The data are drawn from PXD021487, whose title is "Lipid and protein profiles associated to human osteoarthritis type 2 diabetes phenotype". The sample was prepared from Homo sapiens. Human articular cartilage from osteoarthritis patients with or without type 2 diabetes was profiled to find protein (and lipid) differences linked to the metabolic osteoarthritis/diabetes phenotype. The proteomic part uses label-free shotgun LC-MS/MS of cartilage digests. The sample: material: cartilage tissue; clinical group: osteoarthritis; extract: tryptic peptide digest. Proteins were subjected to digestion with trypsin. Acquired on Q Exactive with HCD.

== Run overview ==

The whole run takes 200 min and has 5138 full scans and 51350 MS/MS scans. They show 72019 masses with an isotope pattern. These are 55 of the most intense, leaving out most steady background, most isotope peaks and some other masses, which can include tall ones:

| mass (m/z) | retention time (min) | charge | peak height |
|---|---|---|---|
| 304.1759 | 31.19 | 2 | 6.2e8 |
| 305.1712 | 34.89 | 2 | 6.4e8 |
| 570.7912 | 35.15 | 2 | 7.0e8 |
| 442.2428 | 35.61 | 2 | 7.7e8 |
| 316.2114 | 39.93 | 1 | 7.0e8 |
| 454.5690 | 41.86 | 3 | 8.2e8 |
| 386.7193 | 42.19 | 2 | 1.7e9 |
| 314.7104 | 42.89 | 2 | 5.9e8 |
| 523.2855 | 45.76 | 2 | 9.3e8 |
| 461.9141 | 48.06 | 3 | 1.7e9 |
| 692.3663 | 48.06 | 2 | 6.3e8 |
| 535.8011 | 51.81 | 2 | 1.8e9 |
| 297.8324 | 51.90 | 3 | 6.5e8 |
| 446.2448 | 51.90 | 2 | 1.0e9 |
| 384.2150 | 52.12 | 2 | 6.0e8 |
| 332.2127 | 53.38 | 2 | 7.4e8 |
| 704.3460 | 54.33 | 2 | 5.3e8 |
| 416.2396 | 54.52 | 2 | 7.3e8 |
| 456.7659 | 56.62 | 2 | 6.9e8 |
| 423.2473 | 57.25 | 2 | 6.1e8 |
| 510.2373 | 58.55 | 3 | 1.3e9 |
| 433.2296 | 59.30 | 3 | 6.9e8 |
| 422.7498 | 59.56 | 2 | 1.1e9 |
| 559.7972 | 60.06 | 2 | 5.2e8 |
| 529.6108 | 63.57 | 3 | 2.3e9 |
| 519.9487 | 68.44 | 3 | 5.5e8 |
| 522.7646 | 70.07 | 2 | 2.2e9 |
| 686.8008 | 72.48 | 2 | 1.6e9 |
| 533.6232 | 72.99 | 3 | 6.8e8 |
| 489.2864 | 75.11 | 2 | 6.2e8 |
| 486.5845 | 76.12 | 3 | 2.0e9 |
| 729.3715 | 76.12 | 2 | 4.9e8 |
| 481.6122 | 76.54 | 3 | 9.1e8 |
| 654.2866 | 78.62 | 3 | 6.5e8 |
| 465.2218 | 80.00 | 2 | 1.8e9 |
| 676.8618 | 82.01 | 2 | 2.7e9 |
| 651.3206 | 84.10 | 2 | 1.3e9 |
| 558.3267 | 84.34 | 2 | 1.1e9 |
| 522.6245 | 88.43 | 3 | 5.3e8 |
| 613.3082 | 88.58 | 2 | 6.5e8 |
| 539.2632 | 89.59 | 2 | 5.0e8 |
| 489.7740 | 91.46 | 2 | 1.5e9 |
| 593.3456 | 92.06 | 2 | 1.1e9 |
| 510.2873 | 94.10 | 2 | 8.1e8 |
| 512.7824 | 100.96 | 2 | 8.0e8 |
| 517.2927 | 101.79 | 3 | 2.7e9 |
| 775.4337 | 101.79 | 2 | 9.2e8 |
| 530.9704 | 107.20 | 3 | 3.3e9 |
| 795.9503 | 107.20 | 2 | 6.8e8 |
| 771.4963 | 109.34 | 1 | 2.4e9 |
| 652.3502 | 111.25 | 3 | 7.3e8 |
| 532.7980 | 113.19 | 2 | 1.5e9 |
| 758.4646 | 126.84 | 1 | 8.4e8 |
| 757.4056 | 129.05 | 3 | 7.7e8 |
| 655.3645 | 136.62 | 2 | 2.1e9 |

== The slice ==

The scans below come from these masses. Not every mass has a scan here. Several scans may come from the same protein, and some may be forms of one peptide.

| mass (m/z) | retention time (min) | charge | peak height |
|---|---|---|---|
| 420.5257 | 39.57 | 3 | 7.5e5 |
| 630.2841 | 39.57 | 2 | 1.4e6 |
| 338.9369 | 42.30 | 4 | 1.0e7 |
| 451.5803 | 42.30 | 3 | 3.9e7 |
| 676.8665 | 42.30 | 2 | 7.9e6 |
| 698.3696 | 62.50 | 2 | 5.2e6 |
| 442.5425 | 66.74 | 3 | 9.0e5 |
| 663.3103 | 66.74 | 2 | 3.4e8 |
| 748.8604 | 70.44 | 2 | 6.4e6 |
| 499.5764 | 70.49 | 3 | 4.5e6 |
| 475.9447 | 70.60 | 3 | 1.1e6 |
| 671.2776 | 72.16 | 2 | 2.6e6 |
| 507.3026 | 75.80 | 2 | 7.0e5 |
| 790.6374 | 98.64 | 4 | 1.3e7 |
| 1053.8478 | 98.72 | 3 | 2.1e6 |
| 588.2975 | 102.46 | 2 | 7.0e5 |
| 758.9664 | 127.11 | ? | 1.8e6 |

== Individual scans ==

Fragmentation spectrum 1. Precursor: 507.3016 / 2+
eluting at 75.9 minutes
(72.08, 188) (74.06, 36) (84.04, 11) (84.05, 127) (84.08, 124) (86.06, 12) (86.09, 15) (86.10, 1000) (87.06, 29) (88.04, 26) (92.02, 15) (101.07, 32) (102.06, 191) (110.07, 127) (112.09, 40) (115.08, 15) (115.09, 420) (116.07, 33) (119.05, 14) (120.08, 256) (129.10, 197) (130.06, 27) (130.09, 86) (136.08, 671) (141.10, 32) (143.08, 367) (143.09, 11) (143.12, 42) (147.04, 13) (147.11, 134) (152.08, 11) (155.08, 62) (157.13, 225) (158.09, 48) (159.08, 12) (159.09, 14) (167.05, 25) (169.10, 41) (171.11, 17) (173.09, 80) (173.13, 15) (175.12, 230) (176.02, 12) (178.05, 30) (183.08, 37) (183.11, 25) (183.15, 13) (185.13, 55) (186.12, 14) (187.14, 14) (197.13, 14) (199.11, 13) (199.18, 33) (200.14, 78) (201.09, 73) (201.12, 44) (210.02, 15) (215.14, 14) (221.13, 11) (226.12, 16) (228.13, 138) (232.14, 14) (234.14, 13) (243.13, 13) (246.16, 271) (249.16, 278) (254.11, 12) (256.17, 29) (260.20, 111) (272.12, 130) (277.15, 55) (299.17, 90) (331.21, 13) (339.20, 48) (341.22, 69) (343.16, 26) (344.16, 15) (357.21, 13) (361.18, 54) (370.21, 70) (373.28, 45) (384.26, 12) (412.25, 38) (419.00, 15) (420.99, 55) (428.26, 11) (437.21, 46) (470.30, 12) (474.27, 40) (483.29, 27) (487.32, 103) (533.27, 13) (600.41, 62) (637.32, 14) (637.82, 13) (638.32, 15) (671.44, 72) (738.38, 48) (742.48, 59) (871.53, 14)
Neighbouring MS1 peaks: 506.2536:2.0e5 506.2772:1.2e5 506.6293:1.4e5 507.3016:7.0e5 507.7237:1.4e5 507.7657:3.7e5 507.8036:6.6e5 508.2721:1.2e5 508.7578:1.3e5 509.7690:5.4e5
ID: AAEAAINILK
ID confidence: very high, 99%
From: Interferon-inducible double-stranded RNA-dependent protein kinase activator A (PRKRA, O75569)
Explained peaks: y1 at 147.11 | y2 at 260.20 | y3 at 373.28 | y4 at 487.32 | y5 at 600.41 | y6 at 671.44 | y7 at 742.48 | y8 at 871.53 | b2 at 143.08 | b3 at 272.12 | b4 at 343.16 | y1-18 at 129.10 | y1-17 at 130.09 | y4-17 at 470.30 | b3-18 at 254.11 | a2 at 115.09 | int. AAI at 256.17 | int. AIN at 299.17 | int. INI at 341.22 | int. AAIN at 370.21 | int. AINI at 412.25 | immonium E-18 at 84.05 | immonium K-17 at 84.08 | immonium L/I at 86.10 | immonium N at 87.06 | immonium E at 102.06

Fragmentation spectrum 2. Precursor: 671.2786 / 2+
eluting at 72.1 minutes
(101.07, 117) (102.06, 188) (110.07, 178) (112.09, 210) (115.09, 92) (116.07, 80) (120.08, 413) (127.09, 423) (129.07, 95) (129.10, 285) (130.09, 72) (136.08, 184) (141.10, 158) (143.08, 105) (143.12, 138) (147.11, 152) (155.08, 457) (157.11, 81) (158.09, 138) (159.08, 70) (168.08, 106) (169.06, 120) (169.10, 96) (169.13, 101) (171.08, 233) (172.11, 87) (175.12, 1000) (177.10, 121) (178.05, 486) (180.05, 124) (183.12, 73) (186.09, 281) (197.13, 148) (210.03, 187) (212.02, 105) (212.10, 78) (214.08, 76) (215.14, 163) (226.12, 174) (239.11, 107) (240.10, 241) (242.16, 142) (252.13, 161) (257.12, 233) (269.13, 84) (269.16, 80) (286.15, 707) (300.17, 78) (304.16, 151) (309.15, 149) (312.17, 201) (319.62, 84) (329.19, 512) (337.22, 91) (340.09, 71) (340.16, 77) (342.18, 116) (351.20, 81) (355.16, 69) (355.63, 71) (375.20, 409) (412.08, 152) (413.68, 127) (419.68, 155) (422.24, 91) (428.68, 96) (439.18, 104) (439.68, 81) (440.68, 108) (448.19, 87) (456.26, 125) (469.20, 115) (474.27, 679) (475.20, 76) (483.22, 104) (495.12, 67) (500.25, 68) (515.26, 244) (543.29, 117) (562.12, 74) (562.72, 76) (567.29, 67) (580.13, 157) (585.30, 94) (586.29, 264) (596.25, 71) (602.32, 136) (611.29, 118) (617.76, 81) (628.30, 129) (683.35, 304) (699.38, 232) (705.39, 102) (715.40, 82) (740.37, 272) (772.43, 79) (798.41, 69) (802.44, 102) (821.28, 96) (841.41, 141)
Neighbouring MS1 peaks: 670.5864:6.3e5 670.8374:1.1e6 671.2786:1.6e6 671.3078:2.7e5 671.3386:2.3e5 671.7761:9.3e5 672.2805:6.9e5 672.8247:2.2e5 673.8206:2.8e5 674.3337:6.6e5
ID: no peptide assigned

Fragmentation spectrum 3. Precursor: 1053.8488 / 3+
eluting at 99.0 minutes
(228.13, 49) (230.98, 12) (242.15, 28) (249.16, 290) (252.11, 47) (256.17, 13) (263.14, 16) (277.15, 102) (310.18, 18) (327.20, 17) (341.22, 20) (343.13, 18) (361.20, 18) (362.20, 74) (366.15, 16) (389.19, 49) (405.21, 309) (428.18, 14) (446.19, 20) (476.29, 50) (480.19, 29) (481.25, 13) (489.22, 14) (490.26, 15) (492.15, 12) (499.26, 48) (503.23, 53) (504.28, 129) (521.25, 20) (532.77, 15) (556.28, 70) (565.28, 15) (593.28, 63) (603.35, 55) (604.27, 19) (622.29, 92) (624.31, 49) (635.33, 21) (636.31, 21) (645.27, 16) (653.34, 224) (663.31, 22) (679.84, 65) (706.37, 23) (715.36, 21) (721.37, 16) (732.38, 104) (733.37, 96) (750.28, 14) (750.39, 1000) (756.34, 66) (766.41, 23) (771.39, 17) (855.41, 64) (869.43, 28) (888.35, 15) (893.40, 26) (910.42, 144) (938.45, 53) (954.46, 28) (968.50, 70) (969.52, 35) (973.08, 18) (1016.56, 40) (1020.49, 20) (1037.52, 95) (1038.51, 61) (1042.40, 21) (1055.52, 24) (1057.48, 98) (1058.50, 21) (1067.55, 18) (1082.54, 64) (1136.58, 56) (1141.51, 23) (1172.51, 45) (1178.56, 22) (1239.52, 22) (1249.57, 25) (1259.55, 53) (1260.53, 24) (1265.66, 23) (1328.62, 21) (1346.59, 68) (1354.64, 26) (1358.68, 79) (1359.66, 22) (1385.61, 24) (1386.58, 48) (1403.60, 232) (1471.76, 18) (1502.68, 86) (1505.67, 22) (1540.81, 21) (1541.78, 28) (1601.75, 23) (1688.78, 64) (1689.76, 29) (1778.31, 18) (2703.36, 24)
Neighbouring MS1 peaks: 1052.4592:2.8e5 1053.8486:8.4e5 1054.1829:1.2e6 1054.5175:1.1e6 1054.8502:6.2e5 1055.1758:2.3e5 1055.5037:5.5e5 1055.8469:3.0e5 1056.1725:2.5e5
ID: YIQVVYLHNNNISVVGSSDFC(+57.02)PPGHNTK
ID confidence: very high, 99%
From: Decorin (DCN, P07585)
Explained peaks: y3 at 362.20 | y4 at 499.26 | y5 at 556.28 | y6 at 653.34 | y7 at 750.39 | y8 at 910.42 | y9 at 1057.48 | y10 at 1172.51 | y11 at 1259.55 | y12 at 1346.59 | y13 at 1403.60 | y14 at 1502.68 | y15 at 1601.75 | y16 at 1688.78 | y24^2 at 1328.62 | b2 at 277.15 | b3 at 405.21 | b4 at 504.28 | b5 at 603.35 | b6 at 766.41 | b8 at 1016.56 | b11 at 1358.68 | b11^2 at 679.84 | b12 at 1471.76 | y4-18 at 481.25 | y6-18 at 635.33 | y6-17 at 636.31 | y7-18 at 732.38 | y7-17 at 733.37 | y8-17 at 893.40 | y13-18 at 1385.61 | y13-17 at 1386.58 | b13-18 at 1540.81 | b13-17 at 1541.78 | b13-17^2 at 771.39 | a2 at 249.16 | a4 at 476.29 | int. QV at 228.13 | int. IQ at 242.15 | int. HN at 252.11 | int. VVG at 256.17 | int. VY at 263.14 | int. QVV at 327.20 | int. IQV at 341.22 | int. NNN at 343.13 | int. HNN at 366.15 | int. PPGH at 389.19 | int. HNNN at 480.19 | int. QVVY at 490.26 | int. PPGHN at 503.23

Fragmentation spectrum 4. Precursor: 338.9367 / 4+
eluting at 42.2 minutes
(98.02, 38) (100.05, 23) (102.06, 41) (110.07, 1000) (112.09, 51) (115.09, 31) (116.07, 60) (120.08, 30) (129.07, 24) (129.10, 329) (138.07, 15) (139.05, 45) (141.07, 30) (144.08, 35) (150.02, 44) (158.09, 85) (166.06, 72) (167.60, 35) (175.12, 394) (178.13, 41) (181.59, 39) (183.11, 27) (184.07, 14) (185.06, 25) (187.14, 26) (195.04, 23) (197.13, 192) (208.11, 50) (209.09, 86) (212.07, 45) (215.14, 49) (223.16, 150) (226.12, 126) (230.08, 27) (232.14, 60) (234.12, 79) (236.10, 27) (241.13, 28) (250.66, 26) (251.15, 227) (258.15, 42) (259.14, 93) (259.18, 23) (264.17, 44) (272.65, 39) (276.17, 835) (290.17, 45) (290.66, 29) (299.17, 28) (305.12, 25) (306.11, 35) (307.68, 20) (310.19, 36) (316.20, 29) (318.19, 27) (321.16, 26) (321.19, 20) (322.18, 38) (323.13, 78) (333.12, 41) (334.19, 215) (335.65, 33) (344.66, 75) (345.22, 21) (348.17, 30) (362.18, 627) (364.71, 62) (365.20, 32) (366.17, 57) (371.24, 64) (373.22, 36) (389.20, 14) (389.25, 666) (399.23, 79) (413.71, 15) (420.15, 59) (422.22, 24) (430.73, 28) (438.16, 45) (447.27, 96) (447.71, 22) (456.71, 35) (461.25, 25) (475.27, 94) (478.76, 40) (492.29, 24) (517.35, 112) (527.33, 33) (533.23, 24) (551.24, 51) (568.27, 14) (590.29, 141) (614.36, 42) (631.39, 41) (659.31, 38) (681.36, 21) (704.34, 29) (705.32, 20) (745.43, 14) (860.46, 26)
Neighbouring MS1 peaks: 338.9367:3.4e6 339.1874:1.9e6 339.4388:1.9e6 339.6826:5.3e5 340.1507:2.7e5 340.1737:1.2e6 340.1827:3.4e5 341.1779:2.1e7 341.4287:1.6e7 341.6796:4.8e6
ID: ELHLDNNKLTR
ID confidence: very high, 99%
From: Decorin (DCN, P07585)
Explained peaks: y1 at 175.12 | y2 at 276.17 | y3 at 389.25 | y4 at 517.35 | y4^2 at 259.18 | y5 at 631.39 | y5^2 at 316.20 | y6 at 745.43 | y6^2 at 373.22 | y7 at 860.46 | y7^2 at 430.73 | y1-17 at 158.09 | y2-18 at 258.15 | y2-17 at 259.14 | y3-18 at 371.24 | y4-17^2 at 250.66 | y5-17 at 614.36 | y5-17^2 at 307.68 | y6-17^2 at 364.71 | y7-17^2 at 422.22 | y8-17^2 at 478.76 | b3-18 at 362.18 | b3-18^2 at 181.59 | b4-18 at 475.27 | b5-18 at 590.29 | b6-18 at 704.34 | b6-17 at 705.32 | a1 at 102.06 | a2 at 215.14 | int. LH-28 at 223.16 | int. DN at 230.08 | int. LH at 251.15 | int. HLD at 366.17 | immonium H at 110.07 | immonium R-17 at 112.09

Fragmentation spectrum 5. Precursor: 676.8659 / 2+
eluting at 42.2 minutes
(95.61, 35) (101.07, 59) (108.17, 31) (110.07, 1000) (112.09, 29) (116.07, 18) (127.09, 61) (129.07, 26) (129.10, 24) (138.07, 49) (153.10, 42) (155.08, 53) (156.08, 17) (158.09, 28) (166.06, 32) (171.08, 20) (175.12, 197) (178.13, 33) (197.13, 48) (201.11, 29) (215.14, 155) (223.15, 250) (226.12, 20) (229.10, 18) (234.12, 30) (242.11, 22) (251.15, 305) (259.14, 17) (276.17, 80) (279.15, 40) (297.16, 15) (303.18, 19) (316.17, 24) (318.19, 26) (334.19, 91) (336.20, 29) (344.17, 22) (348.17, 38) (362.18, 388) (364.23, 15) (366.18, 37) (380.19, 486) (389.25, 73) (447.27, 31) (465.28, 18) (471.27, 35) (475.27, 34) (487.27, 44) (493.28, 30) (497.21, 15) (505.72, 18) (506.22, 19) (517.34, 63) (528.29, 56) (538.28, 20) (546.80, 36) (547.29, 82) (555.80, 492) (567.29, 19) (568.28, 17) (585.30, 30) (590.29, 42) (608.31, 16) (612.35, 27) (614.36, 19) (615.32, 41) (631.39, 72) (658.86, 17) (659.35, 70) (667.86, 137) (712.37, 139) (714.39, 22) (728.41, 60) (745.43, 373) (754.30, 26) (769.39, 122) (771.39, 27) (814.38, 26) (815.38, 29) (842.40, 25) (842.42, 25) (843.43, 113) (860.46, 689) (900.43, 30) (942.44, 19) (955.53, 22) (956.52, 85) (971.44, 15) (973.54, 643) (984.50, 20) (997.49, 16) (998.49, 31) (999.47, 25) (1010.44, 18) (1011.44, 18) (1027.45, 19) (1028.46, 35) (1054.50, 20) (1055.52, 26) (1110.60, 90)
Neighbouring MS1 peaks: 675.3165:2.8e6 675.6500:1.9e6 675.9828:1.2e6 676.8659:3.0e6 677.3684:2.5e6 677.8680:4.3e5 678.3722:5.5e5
The same neutral mass as scan 4, at another charge and at about the same time. Shared peaks include that scan's y1, y2, y3, y4, y5, y6 and y7.
ID: ELHLDNNKLTR
ID confidence: very high, 99%
From: Decorin (DCN, P07585)
Explained peaks: y1 at 175.12 | y2 at 276.17 | y3 at 389.25 | y4 at 517.34 | y5 at 631.39 | y6 at 745.43 | y7 at 860.46 | y8 at 973.54 | y8^2 at 487.27 | y9 at 1110.60 | y9^2 at 555.80 | y10^2 at 612.35 | b3 at 380.19 | b4 at 493.28 | b5 at 608.31 | y1-17 at 158.09 | y2-17 at 259.14 | y5-17 at 614.36 | y6-17 at 728.41 | y7-17 at 843.43 | y8-18 at 955.53 | y8-17 at 956.52 | y9-18^2 at 546.80 | y9-17^2 at 547.29 | b3-18 at 362.18 | b4-18 at 475.27 | b5-18 at 590.29 | a2 at 215.14 | a4 at 465.28 | p-18^2 at 667.86 | int. LH-28 at 223.15 | int. LH at 251.15 | int. LHL at 364.23 | int. HLD at 366.18 | immonium H at 110.07 | immonium R-17 at 112.09
Likely also present: QGDRGEAGAQGPMGPSGPAGAR/3 at m/z 675.32, with y3 at 303.18 | y5 at 471.27 | y6 at 528.29 | y7 at 615.32 | y8 at 712.37 | y9 at 769.39 | y11 at 997.49 | b11 at 1027.45 | y12 at 1054.50

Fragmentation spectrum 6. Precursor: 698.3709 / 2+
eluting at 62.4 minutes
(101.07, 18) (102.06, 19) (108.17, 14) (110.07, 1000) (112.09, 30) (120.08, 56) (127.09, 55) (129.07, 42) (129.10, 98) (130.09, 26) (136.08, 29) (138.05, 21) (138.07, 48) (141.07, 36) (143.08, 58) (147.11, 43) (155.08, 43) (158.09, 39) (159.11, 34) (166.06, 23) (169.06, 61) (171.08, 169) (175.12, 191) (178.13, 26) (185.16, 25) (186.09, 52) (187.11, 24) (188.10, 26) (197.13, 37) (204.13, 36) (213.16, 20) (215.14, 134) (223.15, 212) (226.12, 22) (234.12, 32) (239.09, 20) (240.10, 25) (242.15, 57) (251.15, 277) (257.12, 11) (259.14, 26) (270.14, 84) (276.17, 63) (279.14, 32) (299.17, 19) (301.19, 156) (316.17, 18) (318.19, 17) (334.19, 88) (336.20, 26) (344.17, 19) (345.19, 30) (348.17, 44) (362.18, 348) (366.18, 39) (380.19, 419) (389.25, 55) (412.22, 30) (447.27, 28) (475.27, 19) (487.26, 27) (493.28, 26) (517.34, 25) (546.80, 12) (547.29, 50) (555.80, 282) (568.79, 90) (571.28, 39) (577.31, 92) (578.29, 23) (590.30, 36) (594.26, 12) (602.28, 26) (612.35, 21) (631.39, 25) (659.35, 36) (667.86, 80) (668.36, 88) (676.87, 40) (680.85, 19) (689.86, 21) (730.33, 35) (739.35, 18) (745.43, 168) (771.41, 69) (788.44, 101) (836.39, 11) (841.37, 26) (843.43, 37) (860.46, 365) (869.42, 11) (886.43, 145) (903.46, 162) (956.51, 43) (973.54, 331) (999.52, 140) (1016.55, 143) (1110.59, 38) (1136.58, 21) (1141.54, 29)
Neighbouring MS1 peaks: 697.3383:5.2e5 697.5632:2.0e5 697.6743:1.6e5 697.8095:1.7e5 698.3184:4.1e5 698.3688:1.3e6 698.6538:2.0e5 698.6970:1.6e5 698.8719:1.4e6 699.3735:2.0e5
Compared with scan 4, the neutral mass is about 43.01 Da heavier. The peaks in common include scan 4's y1, y2 and y3. Moved by the same mass: scan 4's y6 to 788.44, y7 to 903.46.
ID: ELHLDNNK(+43.01)LTR
ID confidence: moderate, 75%
From: Decorin (DCN, P07585), if the peptide is right
Explained peaks: y1 at 175.12 | y2 at 276.17 | y3 at 389.25 | y6 at 788.44 | y7 at 903.46 | y8 at 1016.55 | y9^2 at 577.31 | b3 at 380.19 | b4 at 493.28 | b7 at 836.39 | y1-17 at 158.09 | y2-17 at 259.14 | y6-17 at 771.41 | y7-17 at 886.43 | y8-17 at 999.52 | y9-17 at 1136.58 | y9-17^2 at 568.79 | b3-18 at 362.18 | b4-18 at 475.27 | b5-18 at 590.30 | a1 at 102.06 | a2 at 215.14 | int. LH-28 at 223.15 | int. LH at 251.15 | int. HLD at 366.18 | immonium H at 110.07 | immonium R-17 at 112.09

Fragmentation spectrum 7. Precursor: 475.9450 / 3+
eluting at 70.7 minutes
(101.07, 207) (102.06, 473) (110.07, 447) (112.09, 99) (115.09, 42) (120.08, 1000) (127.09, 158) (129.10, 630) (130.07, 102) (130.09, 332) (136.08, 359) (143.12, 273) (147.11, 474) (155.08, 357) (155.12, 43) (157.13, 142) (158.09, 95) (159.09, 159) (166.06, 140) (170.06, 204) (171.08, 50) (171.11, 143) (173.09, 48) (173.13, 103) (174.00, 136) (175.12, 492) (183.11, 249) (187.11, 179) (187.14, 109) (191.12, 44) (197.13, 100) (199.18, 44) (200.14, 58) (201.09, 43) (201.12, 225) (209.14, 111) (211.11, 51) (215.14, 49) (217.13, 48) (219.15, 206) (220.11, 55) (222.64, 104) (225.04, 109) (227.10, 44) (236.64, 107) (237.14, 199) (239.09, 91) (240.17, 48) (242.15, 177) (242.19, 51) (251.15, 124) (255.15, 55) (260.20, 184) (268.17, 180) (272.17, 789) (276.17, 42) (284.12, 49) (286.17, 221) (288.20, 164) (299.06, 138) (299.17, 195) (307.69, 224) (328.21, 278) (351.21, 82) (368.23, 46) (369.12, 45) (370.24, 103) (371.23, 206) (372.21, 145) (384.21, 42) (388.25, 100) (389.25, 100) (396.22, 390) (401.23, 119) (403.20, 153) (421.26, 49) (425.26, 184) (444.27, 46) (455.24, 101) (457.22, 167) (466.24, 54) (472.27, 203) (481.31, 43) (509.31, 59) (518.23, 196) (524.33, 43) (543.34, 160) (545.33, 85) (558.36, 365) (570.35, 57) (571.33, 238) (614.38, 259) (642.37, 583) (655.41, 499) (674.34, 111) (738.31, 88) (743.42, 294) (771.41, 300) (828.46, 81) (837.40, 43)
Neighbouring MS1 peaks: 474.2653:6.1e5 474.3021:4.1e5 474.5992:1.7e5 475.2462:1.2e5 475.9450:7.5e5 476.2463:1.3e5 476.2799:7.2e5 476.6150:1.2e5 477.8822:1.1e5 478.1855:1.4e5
ID: PFRAVAEPGIQLK
ID confidence: very high, 99%
From: Cartilage oligomeric matrix protein (COMP, P49747) (or a close relative)
Explained peaks: y1 at 147.11 | y2 at 260.20 | y3 at 388.25 | y5 at 558.36 | y6 at 655.41 | y6^2 at 328.21 | b3 at 401.23 | b4 at 472.27 | b4^2 at 236.64 | b5 at 571.33 | b5^2 at 286.17 | b6 at 642.37 | b7 at 771.41 | y1-18 at 129.10 | y1-17 at 130.09 | y2-18 at 242.19 | y3-18 at 370.24 | y3-17 at 371.23 | b3-17 at 384.21 | b4-17 at 455.24 | a2 at 217.13 | a4 at 444.27 | a5 at 543.34 | a6 at 614.38 | a7 at 743.42 | int. AVA at 242.15 | int. PGI at 268.17 | int. EPG at 284.12 | int. GIQ at 299.17 | int. PGIQ at 396.22 | int. PGIQL at 509.31 | immonium Q at 101.07 | immonium E at 102.06 | immonium R-17 at 112.09 | immonium F at 120.08

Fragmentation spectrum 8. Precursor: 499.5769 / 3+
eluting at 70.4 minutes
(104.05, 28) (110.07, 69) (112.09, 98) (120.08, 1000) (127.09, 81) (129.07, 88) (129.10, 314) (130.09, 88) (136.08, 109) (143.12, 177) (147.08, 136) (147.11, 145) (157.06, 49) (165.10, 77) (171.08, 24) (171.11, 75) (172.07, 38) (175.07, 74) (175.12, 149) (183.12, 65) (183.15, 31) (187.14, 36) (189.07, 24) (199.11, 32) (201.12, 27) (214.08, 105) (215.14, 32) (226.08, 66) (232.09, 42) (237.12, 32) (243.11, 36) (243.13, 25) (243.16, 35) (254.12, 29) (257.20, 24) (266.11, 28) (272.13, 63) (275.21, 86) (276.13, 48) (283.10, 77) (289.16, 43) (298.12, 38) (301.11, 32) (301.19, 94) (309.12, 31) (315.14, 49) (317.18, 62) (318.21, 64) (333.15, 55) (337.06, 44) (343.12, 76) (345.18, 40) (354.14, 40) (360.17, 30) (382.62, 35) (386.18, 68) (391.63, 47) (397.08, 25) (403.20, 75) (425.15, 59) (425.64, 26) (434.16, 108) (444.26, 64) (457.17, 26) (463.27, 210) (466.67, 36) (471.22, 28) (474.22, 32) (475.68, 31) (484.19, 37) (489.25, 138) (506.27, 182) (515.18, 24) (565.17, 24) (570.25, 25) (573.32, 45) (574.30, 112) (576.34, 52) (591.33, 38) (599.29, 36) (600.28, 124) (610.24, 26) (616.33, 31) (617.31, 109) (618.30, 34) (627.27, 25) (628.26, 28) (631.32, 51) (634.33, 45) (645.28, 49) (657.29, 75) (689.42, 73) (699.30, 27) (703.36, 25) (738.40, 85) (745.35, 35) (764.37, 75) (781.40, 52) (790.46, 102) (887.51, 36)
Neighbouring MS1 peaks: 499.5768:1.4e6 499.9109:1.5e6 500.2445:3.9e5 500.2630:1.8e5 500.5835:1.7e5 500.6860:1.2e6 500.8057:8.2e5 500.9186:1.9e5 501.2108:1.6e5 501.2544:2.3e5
ID: SSGIENGAFQGMK(+43.01)K
ID confidence: high, 90%
From: Decorin (DCN, P07585)
Explained peaks: y1 at 147.11 | y2 at 318.21 | y4 at 506.27 | y5 at 634.33 | y6 at 781.40 | b2 at 175.07 | b3 at 232.09 | b4 at 345.18 | b5 at 474.22 | b7 at 645.28 | y1-18 at 129.10 | y1-17 at 130.09 | y2-17 at 301.19 | y4-17 at 489.25 | y5-17 at 617.31 | y6-17 at 764.37 | b2-18 at 157.06 | b3-18 at 214.08 | b6-18 at 570.25 | b7-18 at 627.27 | b7-17 at 628.26 | b8-17 at 699.30 | a2 at 147.08 | a4 at 317.18 | int. NGA at 243.11 | int. GAF at 276.13 | int. ENG-18 at 283.10 | int. ENG at 301.11 | int. FQG at 333.15 | int. GMK(+43.01) at 360.17 | immonium M at 104.05 | immonium F at 120.08

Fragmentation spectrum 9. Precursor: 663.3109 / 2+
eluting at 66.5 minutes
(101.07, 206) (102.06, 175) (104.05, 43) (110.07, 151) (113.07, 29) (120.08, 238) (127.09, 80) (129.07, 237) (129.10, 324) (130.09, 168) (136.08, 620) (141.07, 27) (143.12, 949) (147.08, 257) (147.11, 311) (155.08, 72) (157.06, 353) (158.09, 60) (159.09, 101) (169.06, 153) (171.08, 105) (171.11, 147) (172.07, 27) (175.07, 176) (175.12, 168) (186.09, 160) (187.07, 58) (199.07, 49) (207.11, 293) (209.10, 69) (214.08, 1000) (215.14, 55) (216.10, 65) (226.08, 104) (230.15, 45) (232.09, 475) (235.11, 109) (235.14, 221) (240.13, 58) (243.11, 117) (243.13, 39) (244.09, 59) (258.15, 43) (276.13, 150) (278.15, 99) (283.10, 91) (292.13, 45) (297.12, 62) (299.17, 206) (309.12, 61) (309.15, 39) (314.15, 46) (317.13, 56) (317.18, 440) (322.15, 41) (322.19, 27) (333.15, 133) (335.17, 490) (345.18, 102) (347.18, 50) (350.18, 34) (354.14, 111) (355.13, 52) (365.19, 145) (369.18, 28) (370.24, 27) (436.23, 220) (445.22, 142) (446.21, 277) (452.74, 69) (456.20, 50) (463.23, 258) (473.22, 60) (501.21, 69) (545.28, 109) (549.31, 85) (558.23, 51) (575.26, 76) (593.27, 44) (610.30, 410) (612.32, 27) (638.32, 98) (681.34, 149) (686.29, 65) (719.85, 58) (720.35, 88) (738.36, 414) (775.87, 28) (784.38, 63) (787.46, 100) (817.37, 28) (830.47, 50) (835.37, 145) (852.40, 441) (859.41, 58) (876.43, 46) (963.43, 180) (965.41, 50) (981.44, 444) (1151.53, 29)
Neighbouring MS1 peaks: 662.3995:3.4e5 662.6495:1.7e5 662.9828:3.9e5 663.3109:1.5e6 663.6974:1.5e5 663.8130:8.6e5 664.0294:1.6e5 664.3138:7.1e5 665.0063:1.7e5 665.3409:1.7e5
Compared with scan 8, this peptide measures about 171.10 Da lighter. Recurring here: scan 8's b2, b3, b4 and y1. Moved by the same mass: scan 8's y4 to 335.17 (y3 here), y5 to 463.23 (y4 here), y6 to 610.30 (y5 here).
ID: SSGIENGAFQGMK
ID confidence: very high, 99%
From: Decorin (DCN, P07585)
Explained peaks: y1 at 147.11 | y2 at 278.15 | y3 at 335.17 | y4 at 463.23 | y5 at 610.30 | y6 at 681.34 | y7 at 738.36 | y8 at 852.40 | y9 at 981.44 | b2 at 175.07 | b3 at 232.09 | b4 at 345.18 | y1-18 at 129.10 | y1-17 at 130.09 | y4-18 at 445.22 | y4-17 at 446.21 | y5-17 at 593.27 | y8-17 at 835.37 | y9-18 at 963.43 | b2-18 at 157.06 | b3-18 at 214.08 | b5-18 at 456.20 | a2 at 147.08 | a4 at 317.18 | int. GA at 129.07 | int. GI-28 at 143.12 | int. QG-28 at 158.09 | int. GI at 171.11 | int. NG at 172.07 | int. QG at 186.09 | int. IE-28 at 215.14 | int. EN-28 at 216.10 | int. EN-18 at 226.08 | int. SGI-18 at 240.13 | int. NGA at 243.11 | int. IE at 243.13 | int. EN at 244.09 | int. SGI at 258.15 | int. FQ at 276.13 | int. QGM at 317.13 | int. FQG at 333.15 | immonium Q at 101.07 | immonium E at 102.06 | immonium M at 104.05 | immonium F at 120.08

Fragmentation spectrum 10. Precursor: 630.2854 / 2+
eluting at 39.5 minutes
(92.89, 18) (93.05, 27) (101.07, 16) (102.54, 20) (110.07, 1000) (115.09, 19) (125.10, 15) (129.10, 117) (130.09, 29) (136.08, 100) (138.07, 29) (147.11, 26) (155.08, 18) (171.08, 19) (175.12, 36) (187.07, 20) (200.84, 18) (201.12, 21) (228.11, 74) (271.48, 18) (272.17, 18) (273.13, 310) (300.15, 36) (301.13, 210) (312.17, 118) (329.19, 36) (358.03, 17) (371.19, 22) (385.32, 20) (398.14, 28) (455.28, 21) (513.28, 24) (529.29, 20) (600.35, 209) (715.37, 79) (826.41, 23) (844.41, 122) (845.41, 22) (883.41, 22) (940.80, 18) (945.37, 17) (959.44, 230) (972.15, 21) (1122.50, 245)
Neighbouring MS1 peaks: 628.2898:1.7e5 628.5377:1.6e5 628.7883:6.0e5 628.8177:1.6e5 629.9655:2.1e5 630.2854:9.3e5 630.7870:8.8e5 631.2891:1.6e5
ID: HYDEDSAIGPR
ID confidence: very high, 99%
From: Augurin (ECRG4, Q9H1Z8)
Explained peaks: y1 at 175.12 | y2 at 272.17 | y3 at 329.19 | y6 at 600.35 | y7 at 715.37 | y8 at 844.41 | y9 at 959.44 | y10 at 1122.50 | b2 at 301.13 | y3-17 at 312.17 | y8-18 at 826.41 | b3-18 at 398.14 | a2 at 273.13 | int. GP at 155.08 | immonium H at 110.07 | immonium Y at 136.08

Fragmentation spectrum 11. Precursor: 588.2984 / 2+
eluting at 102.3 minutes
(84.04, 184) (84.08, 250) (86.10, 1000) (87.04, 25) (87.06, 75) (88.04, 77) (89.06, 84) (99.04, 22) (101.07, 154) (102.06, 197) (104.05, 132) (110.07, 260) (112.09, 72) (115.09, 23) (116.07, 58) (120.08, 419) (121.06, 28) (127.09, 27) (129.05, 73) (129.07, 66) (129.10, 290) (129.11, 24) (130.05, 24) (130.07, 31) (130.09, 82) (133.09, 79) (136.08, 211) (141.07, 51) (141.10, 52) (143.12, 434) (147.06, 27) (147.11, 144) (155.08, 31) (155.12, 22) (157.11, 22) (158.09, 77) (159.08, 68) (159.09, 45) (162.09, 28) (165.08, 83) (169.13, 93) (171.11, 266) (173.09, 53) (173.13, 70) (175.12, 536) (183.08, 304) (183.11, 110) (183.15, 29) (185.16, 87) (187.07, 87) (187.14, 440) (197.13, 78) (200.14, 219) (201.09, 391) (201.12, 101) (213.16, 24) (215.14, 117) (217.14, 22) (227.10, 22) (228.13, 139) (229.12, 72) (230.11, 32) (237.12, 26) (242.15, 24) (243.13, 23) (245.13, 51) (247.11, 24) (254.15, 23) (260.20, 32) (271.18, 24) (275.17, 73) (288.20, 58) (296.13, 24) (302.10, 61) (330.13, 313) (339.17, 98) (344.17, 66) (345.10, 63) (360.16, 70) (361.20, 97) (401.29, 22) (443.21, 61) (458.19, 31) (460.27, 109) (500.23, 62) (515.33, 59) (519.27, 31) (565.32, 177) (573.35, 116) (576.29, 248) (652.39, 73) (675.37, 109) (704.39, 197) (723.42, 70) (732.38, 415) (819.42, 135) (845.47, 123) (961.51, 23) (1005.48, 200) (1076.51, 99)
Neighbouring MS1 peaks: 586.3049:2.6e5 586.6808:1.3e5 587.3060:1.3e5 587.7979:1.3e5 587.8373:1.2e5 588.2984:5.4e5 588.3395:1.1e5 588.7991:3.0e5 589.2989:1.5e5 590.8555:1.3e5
ID: VAGEDMLVWR
ID confidence: very high, 99%
From: LEM domain-containing protein 2 (LEMD2, Q8NC56)
Explained peaks: y1 at 175.12 | y2 at 361.20 | y3 at 460.27 | y4 at 573.35 | y5 at 704.39 | y6 at 819.42 | y8 at 1005.48 | y9 at 1076.51 | b2 at 171.11 | b3 at 228.13 | y1-18 at 157.11 | y1-17 at 158.09 | y2-17 at 344.17 | b4-18 at 339.17 | a2 at 143.12 | a3 at 200.14 | int. GED at 302.10 | int. DML at 360.16 | immonium E-18 at 84.04 | immonium L/I at 86.10 | immonium D at 88.04 | immonium E at 102.06 | immonium M at 104.05 | immonium R-17 at 112.09 | immonium R at 129.11 | immonium W at 159.09

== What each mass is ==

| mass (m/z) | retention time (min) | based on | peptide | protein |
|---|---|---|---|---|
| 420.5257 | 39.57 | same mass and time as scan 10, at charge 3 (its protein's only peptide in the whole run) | HYDEDSAIGPR | ECRG4 (rests on one peptide) |
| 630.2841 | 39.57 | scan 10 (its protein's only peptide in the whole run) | HYDEDSAIGPR | ECRG4 (rests on one peptide) |
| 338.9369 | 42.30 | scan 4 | ELHLDNNKLTR | DCN |
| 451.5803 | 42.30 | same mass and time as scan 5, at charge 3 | ELHLDNNKLTR | DCN |
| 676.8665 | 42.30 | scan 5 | ELHLDNNKLTR | DCN |
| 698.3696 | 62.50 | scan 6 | ELHLDNNK(+43.01)LTR (uncertain) | DCN, if the peptide is right |
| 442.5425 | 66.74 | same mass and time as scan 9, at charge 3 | SSGIENGAFQGMK | DCN |
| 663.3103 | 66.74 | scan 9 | SSGIENGAFQGMK | DCN |
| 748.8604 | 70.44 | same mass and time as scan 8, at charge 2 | SSGIENGAFQGMK(+43.01)K | DCN |
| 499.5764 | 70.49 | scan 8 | SSGIENGAFQGMK(+43.01)K | DCN |
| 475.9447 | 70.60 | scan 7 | PFRAVAEPGIQLK | COMP (or a close relative) |
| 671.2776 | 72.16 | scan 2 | unassigned | - |
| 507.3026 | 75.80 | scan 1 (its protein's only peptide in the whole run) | AAEAAINILK | PRKRA (rests on one peptide) |
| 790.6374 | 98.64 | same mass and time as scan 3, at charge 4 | YIQVVYLHNNNISVVGSSDFC(+57.02)PPGHNTK | DCN |
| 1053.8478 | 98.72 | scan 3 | YIQVVYLHNNNISVVGSSDFC(+57.02)PPGHNTK | DCN |
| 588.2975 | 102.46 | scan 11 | VAGEDMLVWR | LEMD2 |
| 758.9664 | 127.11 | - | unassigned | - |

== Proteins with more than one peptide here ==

- Scans 3, 4, 5, 8 and 9: 4 peptides of Decorin (DCN, P07585). These scans cover residues 188-201, 273-283 and 293-320 of its 359 residues. Scan 6 may belong here too.